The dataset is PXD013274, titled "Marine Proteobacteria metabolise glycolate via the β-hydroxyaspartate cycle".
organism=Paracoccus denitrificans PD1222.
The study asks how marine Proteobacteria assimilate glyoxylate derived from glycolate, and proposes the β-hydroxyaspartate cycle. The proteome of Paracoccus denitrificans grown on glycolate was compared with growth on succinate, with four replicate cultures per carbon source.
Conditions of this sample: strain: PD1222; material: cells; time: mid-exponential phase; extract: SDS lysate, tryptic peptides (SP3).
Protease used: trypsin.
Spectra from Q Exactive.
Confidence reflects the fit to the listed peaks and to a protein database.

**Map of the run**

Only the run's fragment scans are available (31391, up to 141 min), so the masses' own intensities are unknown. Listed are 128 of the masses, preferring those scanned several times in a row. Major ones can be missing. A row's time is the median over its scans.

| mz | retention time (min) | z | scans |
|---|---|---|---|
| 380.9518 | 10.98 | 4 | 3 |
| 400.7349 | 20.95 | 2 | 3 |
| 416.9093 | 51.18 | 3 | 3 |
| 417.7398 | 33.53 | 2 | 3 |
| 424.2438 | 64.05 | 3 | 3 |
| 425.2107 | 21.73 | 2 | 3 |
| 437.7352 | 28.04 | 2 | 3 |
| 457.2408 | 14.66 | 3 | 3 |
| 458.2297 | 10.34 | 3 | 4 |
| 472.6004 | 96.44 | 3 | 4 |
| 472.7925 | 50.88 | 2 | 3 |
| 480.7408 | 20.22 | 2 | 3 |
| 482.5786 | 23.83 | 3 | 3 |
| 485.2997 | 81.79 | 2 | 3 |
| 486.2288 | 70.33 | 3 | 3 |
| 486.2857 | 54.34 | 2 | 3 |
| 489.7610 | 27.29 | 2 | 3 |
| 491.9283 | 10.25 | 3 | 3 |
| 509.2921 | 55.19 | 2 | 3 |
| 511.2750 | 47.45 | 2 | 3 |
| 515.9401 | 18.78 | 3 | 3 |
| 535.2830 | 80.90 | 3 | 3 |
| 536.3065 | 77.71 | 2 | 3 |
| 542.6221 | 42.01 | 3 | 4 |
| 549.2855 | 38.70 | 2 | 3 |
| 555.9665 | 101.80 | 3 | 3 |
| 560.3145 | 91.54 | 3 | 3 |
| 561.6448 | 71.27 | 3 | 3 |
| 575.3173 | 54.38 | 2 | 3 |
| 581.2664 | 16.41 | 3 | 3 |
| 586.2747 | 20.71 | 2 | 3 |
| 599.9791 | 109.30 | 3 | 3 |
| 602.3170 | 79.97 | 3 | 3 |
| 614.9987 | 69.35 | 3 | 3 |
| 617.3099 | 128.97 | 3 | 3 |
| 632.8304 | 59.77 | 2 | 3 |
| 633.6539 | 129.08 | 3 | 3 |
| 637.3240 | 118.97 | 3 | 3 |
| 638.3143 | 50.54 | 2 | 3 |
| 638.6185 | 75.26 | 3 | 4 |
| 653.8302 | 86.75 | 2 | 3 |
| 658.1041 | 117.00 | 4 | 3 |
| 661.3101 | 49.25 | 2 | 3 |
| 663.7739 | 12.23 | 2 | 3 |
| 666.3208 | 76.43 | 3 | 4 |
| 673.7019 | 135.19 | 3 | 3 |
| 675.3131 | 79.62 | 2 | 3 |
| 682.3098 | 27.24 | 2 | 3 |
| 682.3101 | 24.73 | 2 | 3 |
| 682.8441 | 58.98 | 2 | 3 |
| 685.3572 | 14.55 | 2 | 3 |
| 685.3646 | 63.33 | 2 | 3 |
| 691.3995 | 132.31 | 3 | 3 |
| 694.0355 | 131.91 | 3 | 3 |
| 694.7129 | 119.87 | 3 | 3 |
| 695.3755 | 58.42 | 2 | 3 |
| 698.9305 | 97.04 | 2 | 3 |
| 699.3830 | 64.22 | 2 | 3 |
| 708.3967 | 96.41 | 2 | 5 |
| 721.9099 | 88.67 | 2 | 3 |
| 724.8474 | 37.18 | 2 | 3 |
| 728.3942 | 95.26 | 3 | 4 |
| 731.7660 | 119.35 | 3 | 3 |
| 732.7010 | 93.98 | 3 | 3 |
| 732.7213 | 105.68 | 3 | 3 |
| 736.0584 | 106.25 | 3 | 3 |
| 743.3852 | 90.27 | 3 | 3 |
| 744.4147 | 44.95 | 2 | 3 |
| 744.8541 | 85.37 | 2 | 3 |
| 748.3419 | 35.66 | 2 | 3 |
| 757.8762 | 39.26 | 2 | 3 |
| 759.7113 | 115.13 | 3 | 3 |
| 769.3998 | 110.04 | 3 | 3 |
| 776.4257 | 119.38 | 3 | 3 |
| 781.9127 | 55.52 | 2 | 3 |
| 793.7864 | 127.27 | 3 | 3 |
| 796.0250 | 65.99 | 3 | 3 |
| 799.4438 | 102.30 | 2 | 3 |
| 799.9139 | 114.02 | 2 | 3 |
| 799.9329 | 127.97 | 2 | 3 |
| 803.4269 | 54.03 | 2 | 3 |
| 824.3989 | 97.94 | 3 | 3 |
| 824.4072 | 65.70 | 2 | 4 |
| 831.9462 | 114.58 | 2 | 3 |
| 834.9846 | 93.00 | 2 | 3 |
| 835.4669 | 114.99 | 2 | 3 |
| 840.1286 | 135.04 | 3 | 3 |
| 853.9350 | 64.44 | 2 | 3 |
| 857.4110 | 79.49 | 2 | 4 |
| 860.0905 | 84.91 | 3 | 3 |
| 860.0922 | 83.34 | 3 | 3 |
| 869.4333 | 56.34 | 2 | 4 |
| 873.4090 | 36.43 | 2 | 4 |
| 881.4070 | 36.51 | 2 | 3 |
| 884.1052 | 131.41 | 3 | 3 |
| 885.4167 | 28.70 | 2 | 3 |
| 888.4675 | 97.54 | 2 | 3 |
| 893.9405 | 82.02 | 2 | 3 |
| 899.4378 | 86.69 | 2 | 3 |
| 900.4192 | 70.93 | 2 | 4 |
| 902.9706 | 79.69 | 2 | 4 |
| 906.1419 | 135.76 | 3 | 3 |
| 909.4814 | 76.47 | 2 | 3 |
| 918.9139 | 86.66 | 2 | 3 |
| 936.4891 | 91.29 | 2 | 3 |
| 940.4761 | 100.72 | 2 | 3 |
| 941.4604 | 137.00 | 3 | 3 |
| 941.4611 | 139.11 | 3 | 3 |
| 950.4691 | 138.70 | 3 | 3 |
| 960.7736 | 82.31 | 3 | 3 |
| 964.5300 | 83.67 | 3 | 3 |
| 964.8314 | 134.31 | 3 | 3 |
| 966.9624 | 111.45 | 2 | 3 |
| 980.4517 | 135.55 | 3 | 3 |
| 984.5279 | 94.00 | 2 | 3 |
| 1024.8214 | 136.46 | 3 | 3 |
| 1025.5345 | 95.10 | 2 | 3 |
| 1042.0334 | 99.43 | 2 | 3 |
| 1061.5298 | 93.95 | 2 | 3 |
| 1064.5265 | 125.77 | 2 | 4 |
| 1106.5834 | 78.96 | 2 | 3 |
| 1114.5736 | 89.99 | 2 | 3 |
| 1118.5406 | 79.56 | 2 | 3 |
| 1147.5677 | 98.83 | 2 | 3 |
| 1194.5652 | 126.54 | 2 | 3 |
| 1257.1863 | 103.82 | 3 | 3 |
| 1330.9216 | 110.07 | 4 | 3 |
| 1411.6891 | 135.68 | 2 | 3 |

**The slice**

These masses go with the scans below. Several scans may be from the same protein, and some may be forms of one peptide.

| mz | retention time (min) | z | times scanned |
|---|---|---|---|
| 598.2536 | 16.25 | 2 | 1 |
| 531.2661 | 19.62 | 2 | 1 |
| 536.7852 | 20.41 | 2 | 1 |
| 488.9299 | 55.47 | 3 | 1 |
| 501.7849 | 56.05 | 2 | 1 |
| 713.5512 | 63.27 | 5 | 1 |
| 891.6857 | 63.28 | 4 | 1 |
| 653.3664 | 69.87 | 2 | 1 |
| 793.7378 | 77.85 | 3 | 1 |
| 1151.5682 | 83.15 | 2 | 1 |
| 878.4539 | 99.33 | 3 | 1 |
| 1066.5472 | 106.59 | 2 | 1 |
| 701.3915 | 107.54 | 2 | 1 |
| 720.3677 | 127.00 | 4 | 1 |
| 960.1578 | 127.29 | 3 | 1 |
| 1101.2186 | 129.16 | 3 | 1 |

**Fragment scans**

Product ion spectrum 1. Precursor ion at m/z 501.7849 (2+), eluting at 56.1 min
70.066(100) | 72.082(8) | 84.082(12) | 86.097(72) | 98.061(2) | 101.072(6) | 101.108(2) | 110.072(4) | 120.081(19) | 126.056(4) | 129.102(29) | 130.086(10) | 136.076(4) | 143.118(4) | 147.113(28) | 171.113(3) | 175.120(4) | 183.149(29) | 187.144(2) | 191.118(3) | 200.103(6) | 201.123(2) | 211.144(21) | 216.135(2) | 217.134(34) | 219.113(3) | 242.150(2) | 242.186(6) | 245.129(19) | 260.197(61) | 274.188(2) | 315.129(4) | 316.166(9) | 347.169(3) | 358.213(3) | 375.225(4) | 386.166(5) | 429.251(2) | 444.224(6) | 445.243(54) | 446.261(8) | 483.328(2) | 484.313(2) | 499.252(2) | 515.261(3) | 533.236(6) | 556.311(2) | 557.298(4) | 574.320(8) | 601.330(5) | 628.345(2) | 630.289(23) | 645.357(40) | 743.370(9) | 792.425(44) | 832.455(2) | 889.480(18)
Sequences that fit:
1) LPFAQADLK (99%)
Protein: propionyl-CoA carboxylase (Pden_3684, A1B8A7)
Peak assignments: 70.066 imm P | 84.082 imm K-NH3 | 86.097 imm L/I | 101.072 imm Q | 101.108 imm K | 120.081 imm F | 129.102 y1-H2O+ | 130.086 y1-NH3+ | 147.113 y1+ | 183.149 a2+ | 191.118 internal FA-CO | 200.103 internal AQ | 211.144 b2+ | 217.134 internal PF-CO | 219.113 internal FA | 242.186 y2-H2O+ | 245.129 internal PF | 260.197 y2+ | 315.129 internal QAD | 316.166 internal PFA | 347.169 internal FAQ | 358.213 b3+ | 375.225 y3+ | 386.166 internal AQAD | 429.251 b4+ | 444.224 internal PFAQ | 445.243 y8++ | 446.261 y4+ | 515.261 internal PFAQA | 556.311 y5-H2O+ | 574.320 y5+ | 628.345 b6+ | 630.289 internal PFAQAD | 645.357 y6+ | 743.370 b7+ | 792.425 y7+ | 889.480 y8+

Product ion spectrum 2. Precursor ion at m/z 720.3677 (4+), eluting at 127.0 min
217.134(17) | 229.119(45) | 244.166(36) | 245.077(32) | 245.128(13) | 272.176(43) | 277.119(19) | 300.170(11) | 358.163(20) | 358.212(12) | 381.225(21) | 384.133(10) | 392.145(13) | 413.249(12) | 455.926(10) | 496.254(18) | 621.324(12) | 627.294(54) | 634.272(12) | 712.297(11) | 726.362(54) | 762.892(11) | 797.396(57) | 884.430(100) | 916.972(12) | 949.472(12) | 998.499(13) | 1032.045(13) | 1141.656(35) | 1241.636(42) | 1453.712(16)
Sequences that fit:
1) LALDEFEVEGIGHNLPFLSAVMDHPK (90%)
Protein: propionyl-CoA carboxylase (Pden_3684, A1B8A7)
Peak assignments: 217.134 internal PF-CO | 229.119 internal LD | 244.166 y2+ | 245.077 internal DE | 245.128 internal PF | 277.119 internal EF | 358.163 internal LDE | 358.212 internal LPF | 381.225 y3+ | 384.133 internal MDH | 392.145 internal DEF | 496.254 y4+ | 621.324 y11++ | 627.294 y5+ | 726.362 y6+ | 797.396 y7+ | 884.430 y8+ | 916.972 y17++ | 1241.636 y11+

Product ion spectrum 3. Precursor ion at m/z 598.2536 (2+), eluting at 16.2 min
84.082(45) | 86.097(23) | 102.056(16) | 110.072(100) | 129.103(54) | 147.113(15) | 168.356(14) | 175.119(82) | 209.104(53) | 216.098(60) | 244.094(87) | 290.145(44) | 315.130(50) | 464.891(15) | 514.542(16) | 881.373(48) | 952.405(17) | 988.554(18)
Sequences that fit:
1) NEAANSFGDDR (90%)
Protein: propionyl-CoA carboxylase (Pden_3684, A1B8A7)
Peak assignments: 102.056 imm E | 175.119 y1+ | 216.098 a2+ | 244.094 b2+ | 290.145 y2+ | 315.130 b3+ | 881.373 y8+ | 952.405 y9+

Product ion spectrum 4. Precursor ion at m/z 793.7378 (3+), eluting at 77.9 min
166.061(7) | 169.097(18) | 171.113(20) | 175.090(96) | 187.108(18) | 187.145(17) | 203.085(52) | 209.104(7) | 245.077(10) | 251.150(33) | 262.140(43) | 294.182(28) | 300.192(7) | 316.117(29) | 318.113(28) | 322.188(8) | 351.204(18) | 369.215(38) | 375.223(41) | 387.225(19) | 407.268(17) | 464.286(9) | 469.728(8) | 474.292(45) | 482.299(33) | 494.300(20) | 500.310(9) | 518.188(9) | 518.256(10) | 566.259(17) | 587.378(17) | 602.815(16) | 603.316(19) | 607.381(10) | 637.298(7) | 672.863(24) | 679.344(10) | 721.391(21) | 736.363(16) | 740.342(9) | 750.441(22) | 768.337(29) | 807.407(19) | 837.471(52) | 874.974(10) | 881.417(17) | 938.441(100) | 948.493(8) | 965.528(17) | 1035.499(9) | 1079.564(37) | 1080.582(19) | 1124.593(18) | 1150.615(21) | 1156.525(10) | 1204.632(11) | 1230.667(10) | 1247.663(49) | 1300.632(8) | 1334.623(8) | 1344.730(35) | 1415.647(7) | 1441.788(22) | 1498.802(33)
Sequences that fit:
1) MADEAIHIGPPPANQSYIVIDK (99%)
Protein: propionyl-CoA carboxylase (Pden_3684, A1B8A7)
Peak assignments: 169.097 internal PA | 171.113 internal IG | 175.090 a2+ | 203.085 b2+ | 245.077 internal DE | 251.150 internal IH | 262.140 y2+ | 316.117 internal ADE | 318.113 b3+ | 322.188 internal AIH | 375.223 y3+ | 469.728 b9++ | 474.292 y4+ | 518.188 b5+ | 518.256 b10++ | 587.378 y5+ | 672.863 y12++ | 721.391 y13++ | 740.342 a7+ | 750.441 y6+ | 768.337 b7+ | 837.471 y7+ | 874.974 y16++ | 881.417 b8+ | 938.441 b9+ | 948.493 y8-NH3+ | 965.528 y8+ | 1035.499 b10+ | 1079.564 y9+ | 1124.593 y21++ | 1150.615 y10+ | 1247.663 y11+ | 1300.632 b13+ | 1344.730 y12+ | 1441.788 y13+ | 1498.802 y14+

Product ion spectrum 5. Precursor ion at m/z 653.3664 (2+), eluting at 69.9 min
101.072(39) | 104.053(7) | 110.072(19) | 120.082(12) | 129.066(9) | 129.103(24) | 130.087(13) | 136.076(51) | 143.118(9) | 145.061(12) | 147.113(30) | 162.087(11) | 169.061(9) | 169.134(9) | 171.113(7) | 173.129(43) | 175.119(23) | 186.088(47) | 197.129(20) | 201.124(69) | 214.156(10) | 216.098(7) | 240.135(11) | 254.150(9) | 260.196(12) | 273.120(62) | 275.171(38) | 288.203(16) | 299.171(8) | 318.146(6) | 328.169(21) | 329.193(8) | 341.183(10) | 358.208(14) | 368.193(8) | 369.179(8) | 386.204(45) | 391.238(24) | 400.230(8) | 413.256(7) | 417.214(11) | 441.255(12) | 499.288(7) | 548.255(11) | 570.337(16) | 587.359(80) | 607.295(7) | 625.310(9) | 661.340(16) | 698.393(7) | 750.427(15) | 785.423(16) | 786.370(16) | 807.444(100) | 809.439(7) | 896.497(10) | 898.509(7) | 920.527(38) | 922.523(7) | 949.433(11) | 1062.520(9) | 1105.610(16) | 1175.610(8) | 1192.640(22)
Sequences that fit:
1) ISGQIGYPVMIK (99%)
Protein: propionyl-CoA carboxylase (Pden_3684, A1B8A7)
Peak assignments: 101.072 imm Q | 104.053 imm M | 129.103 y1-H2O+ | 130.087 y1-NH3+ | 136.076 imm Y | 143.118 internal IG-CO | 145.061 internal SG | 147.113 y1+ | 169.134 internal PV-CO | 171.113 internal IG | 173.129 a2+ | 186.088 internal GQ | 197.129 internal PV | 201.124 b2+ | 240.135 b3-H2O+ | 260.196 y2+ | 273.120 internal SGQ | 299.171 internal GQI | 318.146 internal GYP | 328.169 internal PVM | 358.208 a4+ | 368.193 b4-H2O+ | 369.179 b4-NH3+ | 386.204 b4+ | 391.238 y3+ | 417.214 internal GYPV | 441.255 internal PVMI | 499.288 b5+ | 570.337 y5-NH3+ | 587.359 y5+ | 750.427 y6+ | 807.444 y7+ | 920.527 y8+ | 1105.610 y10+ | 1175.610 y11-NH3+ | 1192.640 y11+

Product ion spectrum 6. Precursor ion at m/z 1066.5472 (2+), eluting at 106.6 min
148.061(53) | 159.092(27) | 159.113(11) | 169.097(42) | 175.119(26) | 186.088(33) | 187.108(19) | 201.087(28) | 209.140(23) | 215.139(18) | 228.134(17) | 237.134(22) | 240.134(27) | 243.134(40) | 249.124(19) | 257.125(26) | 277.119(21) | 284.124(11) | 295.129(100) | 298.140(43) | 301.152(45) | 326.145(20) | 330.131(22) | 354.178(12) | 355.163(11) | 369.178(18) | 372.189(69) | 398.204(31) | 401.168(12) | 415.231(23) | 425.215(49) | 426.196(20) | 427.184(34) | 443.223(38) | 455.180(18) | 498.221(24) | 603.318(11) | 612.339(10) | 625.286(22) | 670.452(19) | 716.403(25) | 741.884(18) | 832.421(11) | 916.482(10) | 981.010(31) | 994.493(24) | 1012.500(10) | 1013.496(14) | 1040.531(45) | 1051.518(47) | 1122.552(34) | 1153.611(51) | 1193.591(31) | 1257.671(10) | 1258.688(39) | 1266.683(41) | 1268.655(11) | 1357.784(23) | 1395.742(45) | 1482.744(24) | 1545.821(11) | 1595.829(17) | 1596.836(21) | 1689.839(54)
Sequences that fit:
1) SVNAAPGESLKVDDVIIEFE (99%)
Protein: propionyl-CoA carboxylase (Pden_3684, A1B8A7)
Peak assignments: 148.061 y1+ | 159.113 a2+ | 169.097 b2-H2O+ | 187.108 b2+ | 240.134 internal AAP | 257.125 internal NAA | 277.119 y2-H2O+ | 284.124 b3-NH3+ | 295.129 y2+ | 301.152 b3+ | 330.131 internal VDD | 354.178 b4-H2O+ | 355.163 b4-NH3+ | 372.189 b4+ | 415.231 a5+ | 425.215 b5-H2O+ | 426.196 b5-NH3+ | 443.223 b5+ | 612.339 internal PGESLK | 741.884 b15++ | 916.482 y17++ | 1153.611 b12+ | 1268.655 b13+ | 1482.744 b15+ | 1595.829 b16+ | 1596.836 b16+ 13C | 1689.839 y15+

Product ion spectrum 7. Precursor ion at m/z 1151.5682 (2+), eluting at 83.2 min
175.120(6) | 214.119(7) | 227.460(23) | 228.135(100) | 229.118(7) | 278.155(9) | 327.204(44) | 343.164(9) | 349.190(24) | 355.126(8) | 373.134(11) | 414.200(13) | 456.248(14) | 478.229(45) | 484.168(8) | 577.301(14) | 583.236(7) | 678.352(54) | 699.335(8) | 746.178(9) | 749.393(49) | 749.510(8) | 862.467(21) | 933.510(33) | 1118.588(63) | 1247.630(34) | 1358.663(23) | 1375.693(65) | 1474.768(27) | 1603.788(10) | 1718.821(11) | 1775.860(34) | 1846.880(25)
Sequences that fit:
1) INVEAGDEVQEGQALATVEAMK (99%)
Protein: propionyl-CoA carboxylase (Pden_3684, A1B8A7)
Peak assignments: 214.119 internal NV | 228.135 b2+ | 229.118 internal VE | 278.155 y2+ | 327.204 b3+ | 343.164 internal NVE | 349.190 y3+ | 373.134 internal EAGD | 414.200 internal NVEA | 456.248 b4+ | 478.229 y4+ | 577.301 y5+ | 678.352 y6+ | 699.335 b7+ | 749.393 y7+ | 862.467 y8+ | 933.510 y9+ | 1118.588 y11+ | 1247.630 y12+ | 1358.663 y13-NH3+ | 1375.693 y13+ | 1474.768 y14+ | 1603.788 y15+ | 1718.821 y16+ | 1775.860 y17+ | 1846.880 y18+

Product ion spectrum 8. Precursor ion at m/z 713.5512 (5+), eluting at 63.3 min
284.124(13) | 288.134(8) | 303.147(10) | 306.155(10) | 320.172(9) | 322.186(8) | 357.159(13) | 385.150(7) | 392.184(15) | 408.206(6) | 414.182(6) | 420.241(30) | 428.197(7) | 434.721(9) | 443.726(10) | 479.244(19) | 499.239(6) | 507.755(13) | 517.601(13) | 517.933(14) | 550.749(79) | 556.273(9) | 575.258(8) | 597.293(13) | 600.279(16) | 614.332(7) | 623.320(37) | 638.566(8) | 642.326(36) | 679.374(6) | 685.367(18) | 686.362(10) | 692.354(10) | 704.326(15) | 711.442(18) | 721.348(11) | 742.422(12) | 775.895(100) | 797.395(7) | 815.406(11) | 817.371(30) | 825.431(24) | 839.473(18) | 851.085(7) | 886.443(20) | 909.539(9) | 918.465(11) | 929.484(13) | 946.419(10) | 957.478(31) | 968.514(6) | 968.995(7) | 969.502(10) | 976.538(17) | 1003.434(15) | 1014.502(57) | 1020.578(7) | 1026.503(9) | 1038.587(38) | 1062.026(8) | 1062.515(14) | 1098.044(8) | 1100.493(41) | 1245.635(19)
Sequences that fit:
1) YRPPAETAAGPMQAADTWVPAHPGDHPPAAATGVR (90%)
Protein: propionyl-CoA carboxylase (Pden_3684, A1B8A7)
Peak assignments: 288.134 internal TW | 303.147 b2-NH3+ | 306.155 internal PAH | 320.172 b2+ | 357.159 internal PMQ | 408.206 b7++ | 414.182 internal GPMQ | 420.241 y9++ | 428.197 internal PMQA | 434.721 b8-H2O++ | 443.726 b8++ | 479.244 b9++ | 499.239 b10-NH3++ | 507.755 b10++ | 517.601 y16+++ | 517.933 y16+++ 13C | 575.258 internal PAHPGD | 623.320 y13++ | 721.348 b14++ | 742.422 y8+ | 775.895 y16++ | 797.395 b7-H2O+ | 815.406 b7+ | 825.431 y17++ | 839.473 y9+ | 886.443 b8+ | 918.465 y18++ | 929.484 a9+ | 957.478 b9+ | 968.995 y19++ | 969.502 y19++ 13C | 976.538 y10+ | 1014.502 b10+ | 1026.503 y20++ | 1062.026 y21++ | 1245.635 y13+
Probable co-eluting peptide: VKLQIEPTEPGEGYSFESK (3+), giving 711.442 b6+ | 817.371 y7+ | 909.539 b8+ | 946.419 y8+ | 1003.434 y9+ | 1038.587 b9+ | 1100.493 y10+

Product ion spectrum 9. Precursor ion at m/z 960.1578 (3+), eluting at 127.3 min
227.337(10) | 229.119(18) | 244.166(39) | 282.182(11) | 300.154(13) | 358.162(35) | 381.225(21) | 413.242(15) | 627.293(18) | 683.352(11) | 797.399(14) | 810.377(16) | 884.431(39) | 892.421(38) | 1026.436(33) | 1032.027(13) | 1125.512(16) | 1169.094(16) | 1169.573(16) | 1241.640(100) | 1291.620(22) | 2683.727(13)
Same neutral mass as scan 2, in a different charge state and at about the same time. The peaks in common include that scan's y2+, y3+, y5+, y7+, y8+ and y11+.
Sequences that fit:
1) LALDEFEVEGIGHNLPFLSAVMDHPK (90%)
Protein: propionyl-CoA carboxylase (Pden_3684, A1B8A7)
Peak assignments: 229.119 internal LD | 244.166 y2+ | 300.154 internal ALD | 358.162 internal LDE | 381.225 y3+ | 413.242 b4+ | 627.293 y5+ | 797.399 y7+ | 884.431 y8+ | 1169.094 y21++ | 1241.640 y11+

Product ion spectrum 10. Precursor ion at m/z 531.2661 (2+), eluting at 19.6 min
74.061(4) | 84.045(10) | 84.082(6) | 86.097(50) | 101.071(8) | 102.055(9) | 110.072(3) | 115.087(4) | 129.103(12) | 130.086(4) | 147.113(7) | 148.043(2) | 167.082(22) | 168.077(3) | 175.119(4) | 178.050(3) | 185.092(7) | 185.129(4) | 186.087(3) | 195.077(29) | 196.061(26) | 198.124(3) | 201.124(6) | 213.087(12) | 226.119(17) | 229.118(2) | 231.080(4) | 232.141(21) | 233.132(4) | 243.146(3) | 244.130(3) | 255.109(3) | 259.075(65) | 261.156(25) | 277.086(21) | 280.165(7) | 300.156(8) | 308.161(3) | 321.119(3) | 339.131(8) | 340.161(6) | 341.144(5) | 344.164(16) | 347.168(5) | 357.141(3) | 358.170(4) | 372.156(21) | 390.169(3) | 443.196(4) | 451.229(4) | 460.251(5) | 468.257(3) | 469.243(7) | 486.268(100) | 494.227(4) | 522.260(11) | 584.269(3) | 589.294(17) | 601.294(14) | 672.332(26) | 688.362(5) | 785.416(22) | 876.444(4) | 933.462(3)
Sequences that fit:
1) QGSTVEIDGR (99%)
Protein: propionyl-CoA carboxylase (Pden_3684, A1B8A7)
Peak assignments: 74.061 imm T | 84.045 imm E-H2O | 86.097 imm L/I | 101.071 a1+ | 102.055 imm E | 168.077 b2-H2O+ | 175.119 y1+ | 186.087 b2+ | 232.141 y2+ | 255.109 b3-H2O+ | 347.168 y3+ | 357.141 b4-NH3+ | 460.251 y4+ | 522.260 prec-H2O++ | 584.269 b6-H2O+ | 589.294 y5+ | 688.362 y6+ | 876.444 y8+ | 933.462 y9+
Probable co-eluting peptide: EM(+15.99)IADPQNK (2+), giving 147.113 y1+ | 261.156 y2+ | 277.086 b2+ | 390.169 b3+ | 486.268 y4+ | 601.294 y5+ | 672.332 y6+ | 785.416 y7+

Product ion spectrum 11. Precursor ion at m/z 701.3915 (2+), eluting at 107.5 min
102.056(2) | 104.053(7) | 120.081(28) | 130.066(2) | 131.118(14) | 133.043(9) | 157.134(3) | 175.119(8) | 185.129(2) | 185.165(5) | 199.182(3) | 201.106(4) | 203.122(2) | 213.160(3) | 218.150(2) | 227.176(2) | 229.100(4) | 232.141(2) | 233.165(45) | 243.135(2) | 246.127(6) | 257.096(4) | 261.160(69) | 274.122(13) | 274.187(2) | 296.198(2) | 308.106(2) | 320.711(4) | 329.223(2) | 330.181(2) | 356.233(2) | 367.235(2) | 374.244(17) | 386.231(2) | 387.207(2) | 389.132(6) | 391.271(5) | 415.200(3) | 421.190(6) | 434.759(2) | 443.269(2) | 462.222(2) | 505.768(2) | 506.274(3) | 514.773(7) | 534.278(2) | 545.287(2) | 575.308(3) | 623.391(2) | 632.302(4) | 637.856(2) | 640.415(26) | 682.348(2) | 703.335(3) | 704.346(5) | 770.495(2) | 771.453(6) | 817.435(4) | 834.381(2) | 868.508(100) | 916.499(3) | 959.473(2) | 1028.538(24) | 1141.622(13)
Sequences that fit:
1) FLLC(+57.02)PMPGLVVR (99%)
Protein: propionyl-CoA carboxylase (Pden_3684, A1B8A7)
Peak assignments: 104.053 imm M | 120.081 imm F | 133.043 imm C(cam) | 175.119 y1+ | 199.182 internal LL-CO | 201.106 internal PM-CO | 227.176 internal LL | 229.100 internal PM | 233.165 a2+ | 246.127 internal LC(+57.02)-CO | 261.160 b2+ | 274.122 internal LC(+57.02) | 274.187 y2+ | 320.711 y6++ | 356.233 b3-H2O+ | 367.235 internal PGLV | 374.244 b3+ | 386.231 y7++ | 387.207 internal LLC(+57.02) | 389.132 internal C(+57.02)PM | 434.759 y8++ | 514.773 y9++ | 534.278 b4+ | 623.391 y6-NH3+ | 640.415 y6+ | 771.453 y7+ | 868.508 y8+ | 1028.538 y9+ | 1141.622 y10+
Probable co-eluting peptide: IVSTSQEVDVMVLEIDEAK (3+), giving 213.160 b2+ | 218.150 y2+ | 462.222 y4+ | 575.308 y5+ | 704.346 y6+ | 817.435 y7+ | 916.499 y8+ | 959.473 b9+

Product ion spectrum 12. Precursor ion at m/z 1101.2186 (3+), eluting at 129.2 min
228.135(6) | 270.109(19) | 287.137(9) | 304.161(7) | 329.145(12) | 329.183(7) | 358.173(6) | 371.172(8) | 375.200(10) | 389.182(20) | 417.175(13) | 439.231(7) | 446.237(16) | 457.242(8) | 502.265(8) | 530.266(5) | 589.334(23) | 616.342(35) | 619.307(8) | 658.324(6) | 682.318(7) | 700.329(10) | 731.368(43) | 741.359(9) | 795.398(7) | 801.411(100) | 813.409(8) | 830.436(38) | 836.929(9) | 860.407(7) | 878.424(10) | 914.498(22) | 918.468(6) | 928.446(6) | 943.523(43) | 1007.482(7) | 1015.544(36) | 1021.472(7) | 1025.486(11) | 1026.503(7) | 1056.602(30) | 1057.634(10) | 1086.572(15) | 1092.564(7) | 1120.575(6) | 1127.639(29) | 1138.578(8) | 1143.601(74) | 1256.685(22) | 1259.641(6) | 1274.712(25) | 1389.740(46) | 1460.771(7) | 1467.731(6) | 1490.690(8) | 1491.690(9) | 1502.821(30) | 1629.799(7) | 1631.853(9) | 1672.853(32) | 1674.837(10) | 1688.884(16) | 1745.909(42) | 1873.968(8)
Sequences that fit:
1) FVSGDISTAFIAQEYPDGFLGATLPDAEITR (90%)
Protein: propionyl-CoA carboxylase (Pden_3684, A1B8A7)
Peak assignments: 270.109 internal PDG | 329.145 internal AQE | 417.175 internal PDGF | 589.334 y5+ | 619.307 b6+ | 801.411 y7+ | 836.929 y16++ | 860.407 b9-H2O+ | 878.424 b9+ | 914.498 y8+ | 918.468 y17++ | 1007.482 b10-H2O+ | 1015.544 y9+ | 1025.486 b10+ | 1086.572 y10+ | 1120.575 b11-H2O+ | 1138.578 b11+ | 1143.601 y11+ | 1256.685 y12+ | 1460.771 y14+ | 1629.799 b15+ | 1672.853 y16+
Probable co-eluting peptide: AVGTQGGEIDFALLVDGLAAER (2+), giving 228.135 b3+ | 304.161 y2+ | 329.183 b4+ | 375.200 y3+ | 446.237 y4+ | 457.242 b5+ | 616.342 y6+ | 700.329 b8+ | 731.368 y7+ | 813.409 b9+ | 830.436 y8+ | 943.523 y9+ | 1056.602 y10+ | 1127.639 y11+ | 1274.712 y12+ | 1389.740 y13+ | 1502.821 y14+ | 1688.884 y16+ | 1745.909 y17+ | 1873.968 y18+

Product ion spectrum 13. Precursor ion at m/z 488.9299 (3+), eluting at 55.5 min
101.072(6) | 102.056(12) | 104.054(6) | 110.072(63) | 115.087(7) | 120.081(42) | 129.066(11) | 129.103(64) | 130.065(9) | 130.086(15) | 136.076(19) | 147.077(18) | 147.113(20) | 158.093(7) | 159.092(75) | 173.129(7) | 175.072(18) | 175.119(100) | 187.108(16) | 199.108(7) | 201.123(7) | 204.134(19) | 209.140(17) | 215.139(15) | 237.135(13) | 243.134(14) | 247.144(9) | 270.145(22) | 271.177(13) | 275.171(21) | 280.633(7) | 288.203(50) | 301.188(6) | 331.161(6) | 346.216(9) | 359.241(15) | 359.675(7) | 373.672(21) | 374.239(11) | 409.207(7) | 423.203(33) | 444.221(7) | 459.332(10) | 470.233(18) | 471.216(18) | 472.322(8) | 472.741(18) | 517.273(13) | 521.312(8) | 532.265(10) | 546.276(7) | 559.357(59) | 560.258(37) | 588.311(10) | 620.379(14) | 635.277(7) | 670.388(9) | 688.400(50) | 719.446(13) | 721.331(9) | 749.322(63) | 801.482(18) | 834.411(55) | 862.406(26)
Sequences that fit:
1) HVGEHWVVFVAGK (99%)
Protein: propionyl-CoA carboxylase (Pden_3684, A1B8A7)
Peak assignments: 102.056 imm E | 110.072 imm H | 120.081 imm F | 129.103 y1-H2O+ | 130.086 y1-NH3+ | 147.113 y1+ | 159.092 imm W | 187.108 y2-NH3+ | 204.134 y2+ | 209.140 a2+ | 237.135 b2+ | 275.171 y3+ | 280.633 b5++ | 346.216 internal VVF | 373.672 b6++ | 374.239 y4+ | 423.203 b4+ | 472.741 b8++ | 521.312 y5+ | 532.265 a5+ | 546.276 b9++ | 560.258 b5+ | 620.379 y6+ | 719.446 y7+

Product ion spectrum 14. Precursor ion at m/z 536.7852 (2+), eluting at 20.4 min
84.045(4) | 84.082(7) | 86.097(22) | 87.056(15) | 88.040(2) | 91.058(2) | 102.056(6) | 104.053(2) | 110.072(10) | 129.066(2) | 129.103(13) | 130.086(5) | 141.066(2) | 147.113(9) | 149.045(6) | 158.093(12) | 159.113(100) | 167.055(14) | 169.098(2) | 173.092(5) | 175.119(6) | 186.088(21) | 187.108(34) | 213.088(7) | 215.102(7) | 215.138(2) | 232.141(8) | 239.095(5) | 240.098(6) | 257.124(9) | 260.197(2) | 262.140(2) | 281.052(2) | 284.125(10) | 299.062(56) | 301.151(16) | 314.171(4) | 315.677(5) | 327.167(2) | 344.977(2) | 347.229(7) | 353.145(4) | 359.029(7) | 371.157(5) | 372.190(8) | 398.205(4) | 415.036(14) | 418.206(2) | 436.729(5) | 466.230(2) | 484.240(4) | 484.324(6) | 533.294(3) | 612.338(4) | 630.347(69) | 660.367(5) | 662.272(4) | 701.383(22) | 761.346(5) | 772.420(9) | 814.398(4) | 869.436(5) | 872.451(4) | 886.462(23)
Against scan 6, this peptide measures about 1059.52 Da lighter. The peaks in common include that scan's b2+, b3+ and b4+.
Sequences that fit:
1) SVNAAPGESLK (99%)
Protein: propionyl-CoA carboxylase (Pden_3684, A1B8A7)
Peak assignments: 84.045 imm E-H2O | 84.082 imm K-NH3 | 86.097 imm L/I | 87.056 imm N | 102.056 imm E | 129.103 y1-H2O+ | 130.086 y1-NH3+ | 147.113 y1+ | 158.093 internal NA-CO | 159.113 a2+ | 169.098 b2-H2O+ | 186.088 internal NA | 187.108 b2+ | 257.124 internal NAA | 260.197 y2+ | 284.125 b3-NH3+ | 301.151 b3+ | 315.677 y6++ | 347.229 y3+ | 371.157 internal PGES | 372.190 b4+ | 484.240 internal PGESL | 533.294 y5+ | 612.338 y6-H2O+ | 630.347 y6+ | 701.383 y7+ | 772.420 y8+ | 869.436 y9-NH3+ | 886.462 y9+

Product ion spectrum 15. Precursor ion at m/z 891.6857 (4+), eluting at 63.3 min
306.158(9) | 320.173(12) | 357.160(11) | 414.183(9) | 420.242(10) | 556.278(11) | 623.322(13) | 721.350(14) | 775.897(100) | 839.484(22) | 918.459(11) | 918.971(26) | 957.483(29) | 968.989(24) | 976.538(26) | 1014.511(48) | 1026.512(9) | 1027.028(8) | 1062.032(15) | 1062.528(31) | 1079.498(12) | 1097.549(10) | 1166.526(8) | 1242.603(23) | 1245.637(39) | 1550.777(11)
The same neutral mass as scan 8, at another charge and at about the same time. Shared peaks include scan 8's y10+, y13+, y13++, y16++, y18++, y19++, y20++ and y21++.
Sequences that fit:
1) YRPPAETAAGPMQAADTWVPAHPGDHPPAAATGVR (90%)
Protein: propionyl-CoA carboxylase (Pden_3684, A1B8A7)
Peak assignments: 306.158 internal PAH | 320.173 b2+ | 357.160 internal PMQ | 414.183 internal GPMQ | 420.242 y9++ | 556.278 b11++ | 623.322 y13++ | 721.350 b14++ | 775.897 y16++ | 839.484 y9+ | 918.459 y18++ | 957.483 b9+ | 968.989 y19++ | 976.538 y10+ | 1014.511 b10+ | 1026.512 y20++ | 1062.032 y21++ | 1062.528 y21++ 13C | 1097.549 y22++ | 1242.603 b12+ | 1245.637 y13+ | 1550.777 y16+

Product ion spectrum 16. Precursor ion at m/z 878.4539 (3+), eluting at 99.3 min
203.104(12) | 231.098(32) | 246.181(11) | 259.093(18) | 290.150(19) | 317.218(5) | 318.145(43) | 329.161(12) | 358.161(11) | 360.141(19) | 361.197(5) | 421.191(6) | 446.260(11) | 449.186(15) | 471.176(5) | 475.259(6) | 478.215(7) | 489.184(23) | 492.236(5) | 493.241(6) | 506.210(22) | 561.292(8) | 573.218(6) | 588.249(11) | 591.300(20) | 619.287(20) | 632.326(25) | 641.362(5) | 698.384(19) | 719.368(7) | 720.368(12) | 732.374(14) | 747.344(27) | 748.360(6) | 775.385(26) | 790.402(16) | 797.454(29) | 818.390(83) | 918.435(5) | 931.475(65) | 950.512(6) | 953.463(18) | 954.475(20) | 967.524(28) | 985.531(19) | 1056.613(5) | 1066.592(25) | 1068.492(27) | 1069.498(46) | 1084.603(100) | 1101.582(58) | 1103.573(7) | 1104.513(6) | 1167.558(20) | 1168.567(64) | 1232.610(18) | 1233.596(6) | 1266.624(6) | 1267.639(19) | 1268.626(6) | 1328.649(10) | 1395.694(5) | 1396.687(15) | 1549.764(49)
Sequences that fit:
1) KLAQEAGVSTVPGYMGLIADADEAVK (99%)
Protein: propionyl-CoA carboxylase (Pden_3684, A1B8A7)
Peak assignments: 246.181 y2+ | 317.218 y3+ | 318.145 internal PGY | 446.260 y4+ | 449.186 internal PGYM | 506.210 internal PGYMG | 561.292 y5+ | 632.326 y6+ | 641.362 b6+ | 698.384 b7+ | 747.344 y7+ | 775.385 y15++ | 797.454 b8+ | 818.390 y8+ | 931.475 y9+ | 967.524 b10-H2O+ | 985.531 b10+ | 1056.613 a11+ | 1066.592 b11-H2O+ | 1084.603 b11+ | 1101.582 y11+ | 1232.610 y12+ | 1395.694 y13+ | 1549.764 y15+
Probable co-eluting peptide: TEEEVVDYAVQMWR (2+), giving 231.098 b2+ | 360.141 b3+ | 361.197 y2+ | 489.184 b4+ | 492.236 y3+ | 588.249 b5+ | 719.368 y5+ | 790.402 y6+ | 953.463 y7+ | 1068.492 y8+ | 1167.558 y9+

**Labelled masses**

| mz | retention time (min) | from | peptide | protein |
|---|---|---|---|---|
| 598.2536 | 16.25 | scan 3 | NEAANSFGDDR | propionyl-CoA carboxylase (A1B8A7) |
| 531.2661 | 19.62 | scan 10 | QGSTVEIDGR | propionyl-CoA carboxylase (A1B8A7) |
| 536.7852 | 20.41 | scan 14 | SVNAAPGESLK | propionyl-CoA carboxylase (A1B8A7) |
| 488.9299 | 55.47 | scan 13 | HVGEHWVVFVAGK | propionyl-CoA carboxylase (A1B8A7) |
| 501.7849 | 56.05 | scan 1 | LPFAQADLK | propionyl-CoA carboxylase (A1B8A7) |
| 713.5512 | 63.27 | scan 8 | YRPPAETAAGPMQAADTWVPAHPGDHPPAAATGVR | propionyl-CoA carboxylase (A1B8A7) |
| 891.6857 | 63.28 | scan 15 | YRPPAETAAGPMQAADTWVPAHPGDHPPAAATGVR | propionyl-CoA carboxylase (A1B8A7) |
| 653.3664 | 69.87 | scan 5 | ISGQIGYPVMIK | propionyl-CoA carboxylase (A1B8A7) |
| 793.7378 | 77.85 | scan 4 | MADEAIHIGPPPANQSYIVIDK | propionyl-CoA carboxylase (A1B8A7) |
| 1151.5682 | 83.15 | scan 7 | INVEAGDEVQEGQALATVEAMK | propionyl-CoA carboxylase (A1B8A7) |
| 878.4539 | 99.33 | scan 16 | KLAQEAGVSTVPGYMGLIADADEAVK | propionyl-CoA carboxylase (A1B8A7) |
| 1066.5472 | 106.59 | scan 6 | SVNAAPGESLKVDDVIIEFE | propionyl-CoA carboxylase (A1B8A7) |
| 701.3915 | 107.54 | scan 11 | FLLC(+57.02)PMPGLVVR | propionyl-CoA carboxylase (A1B8A7) |
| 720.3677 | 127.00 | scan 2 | LALDEFEVEGIGHNLPFLSAVMDHPK | propionyl-CoA carboxylase (A1B8A7) |
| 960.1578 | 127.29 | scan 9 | LALDEFEVEGIGHNLPFLSAVMDHPK | propionyl-CoA carboxylase (A1B8A7) |
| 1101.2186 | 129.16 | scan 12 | FVSGDISTAFIAQEYPDGFLGATLPDAEITR | propionyl-CoA carboxylase (A1B8A7) |

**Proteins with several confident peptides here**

- Scans 1, 2, 3, 4, 5, 6, 7, 8, 9, 10, 11, 12, 13, 14, 15 and 16: 14 peptides of propionyl-CoA carboxylase (Pden_3684, A1B8A7). These scans cover residues 44-65, 121-158, 186-196, 321-329, 358-392, 430-486, 515-527, 538-547, 618-651 and 666-685 of its 685 residues.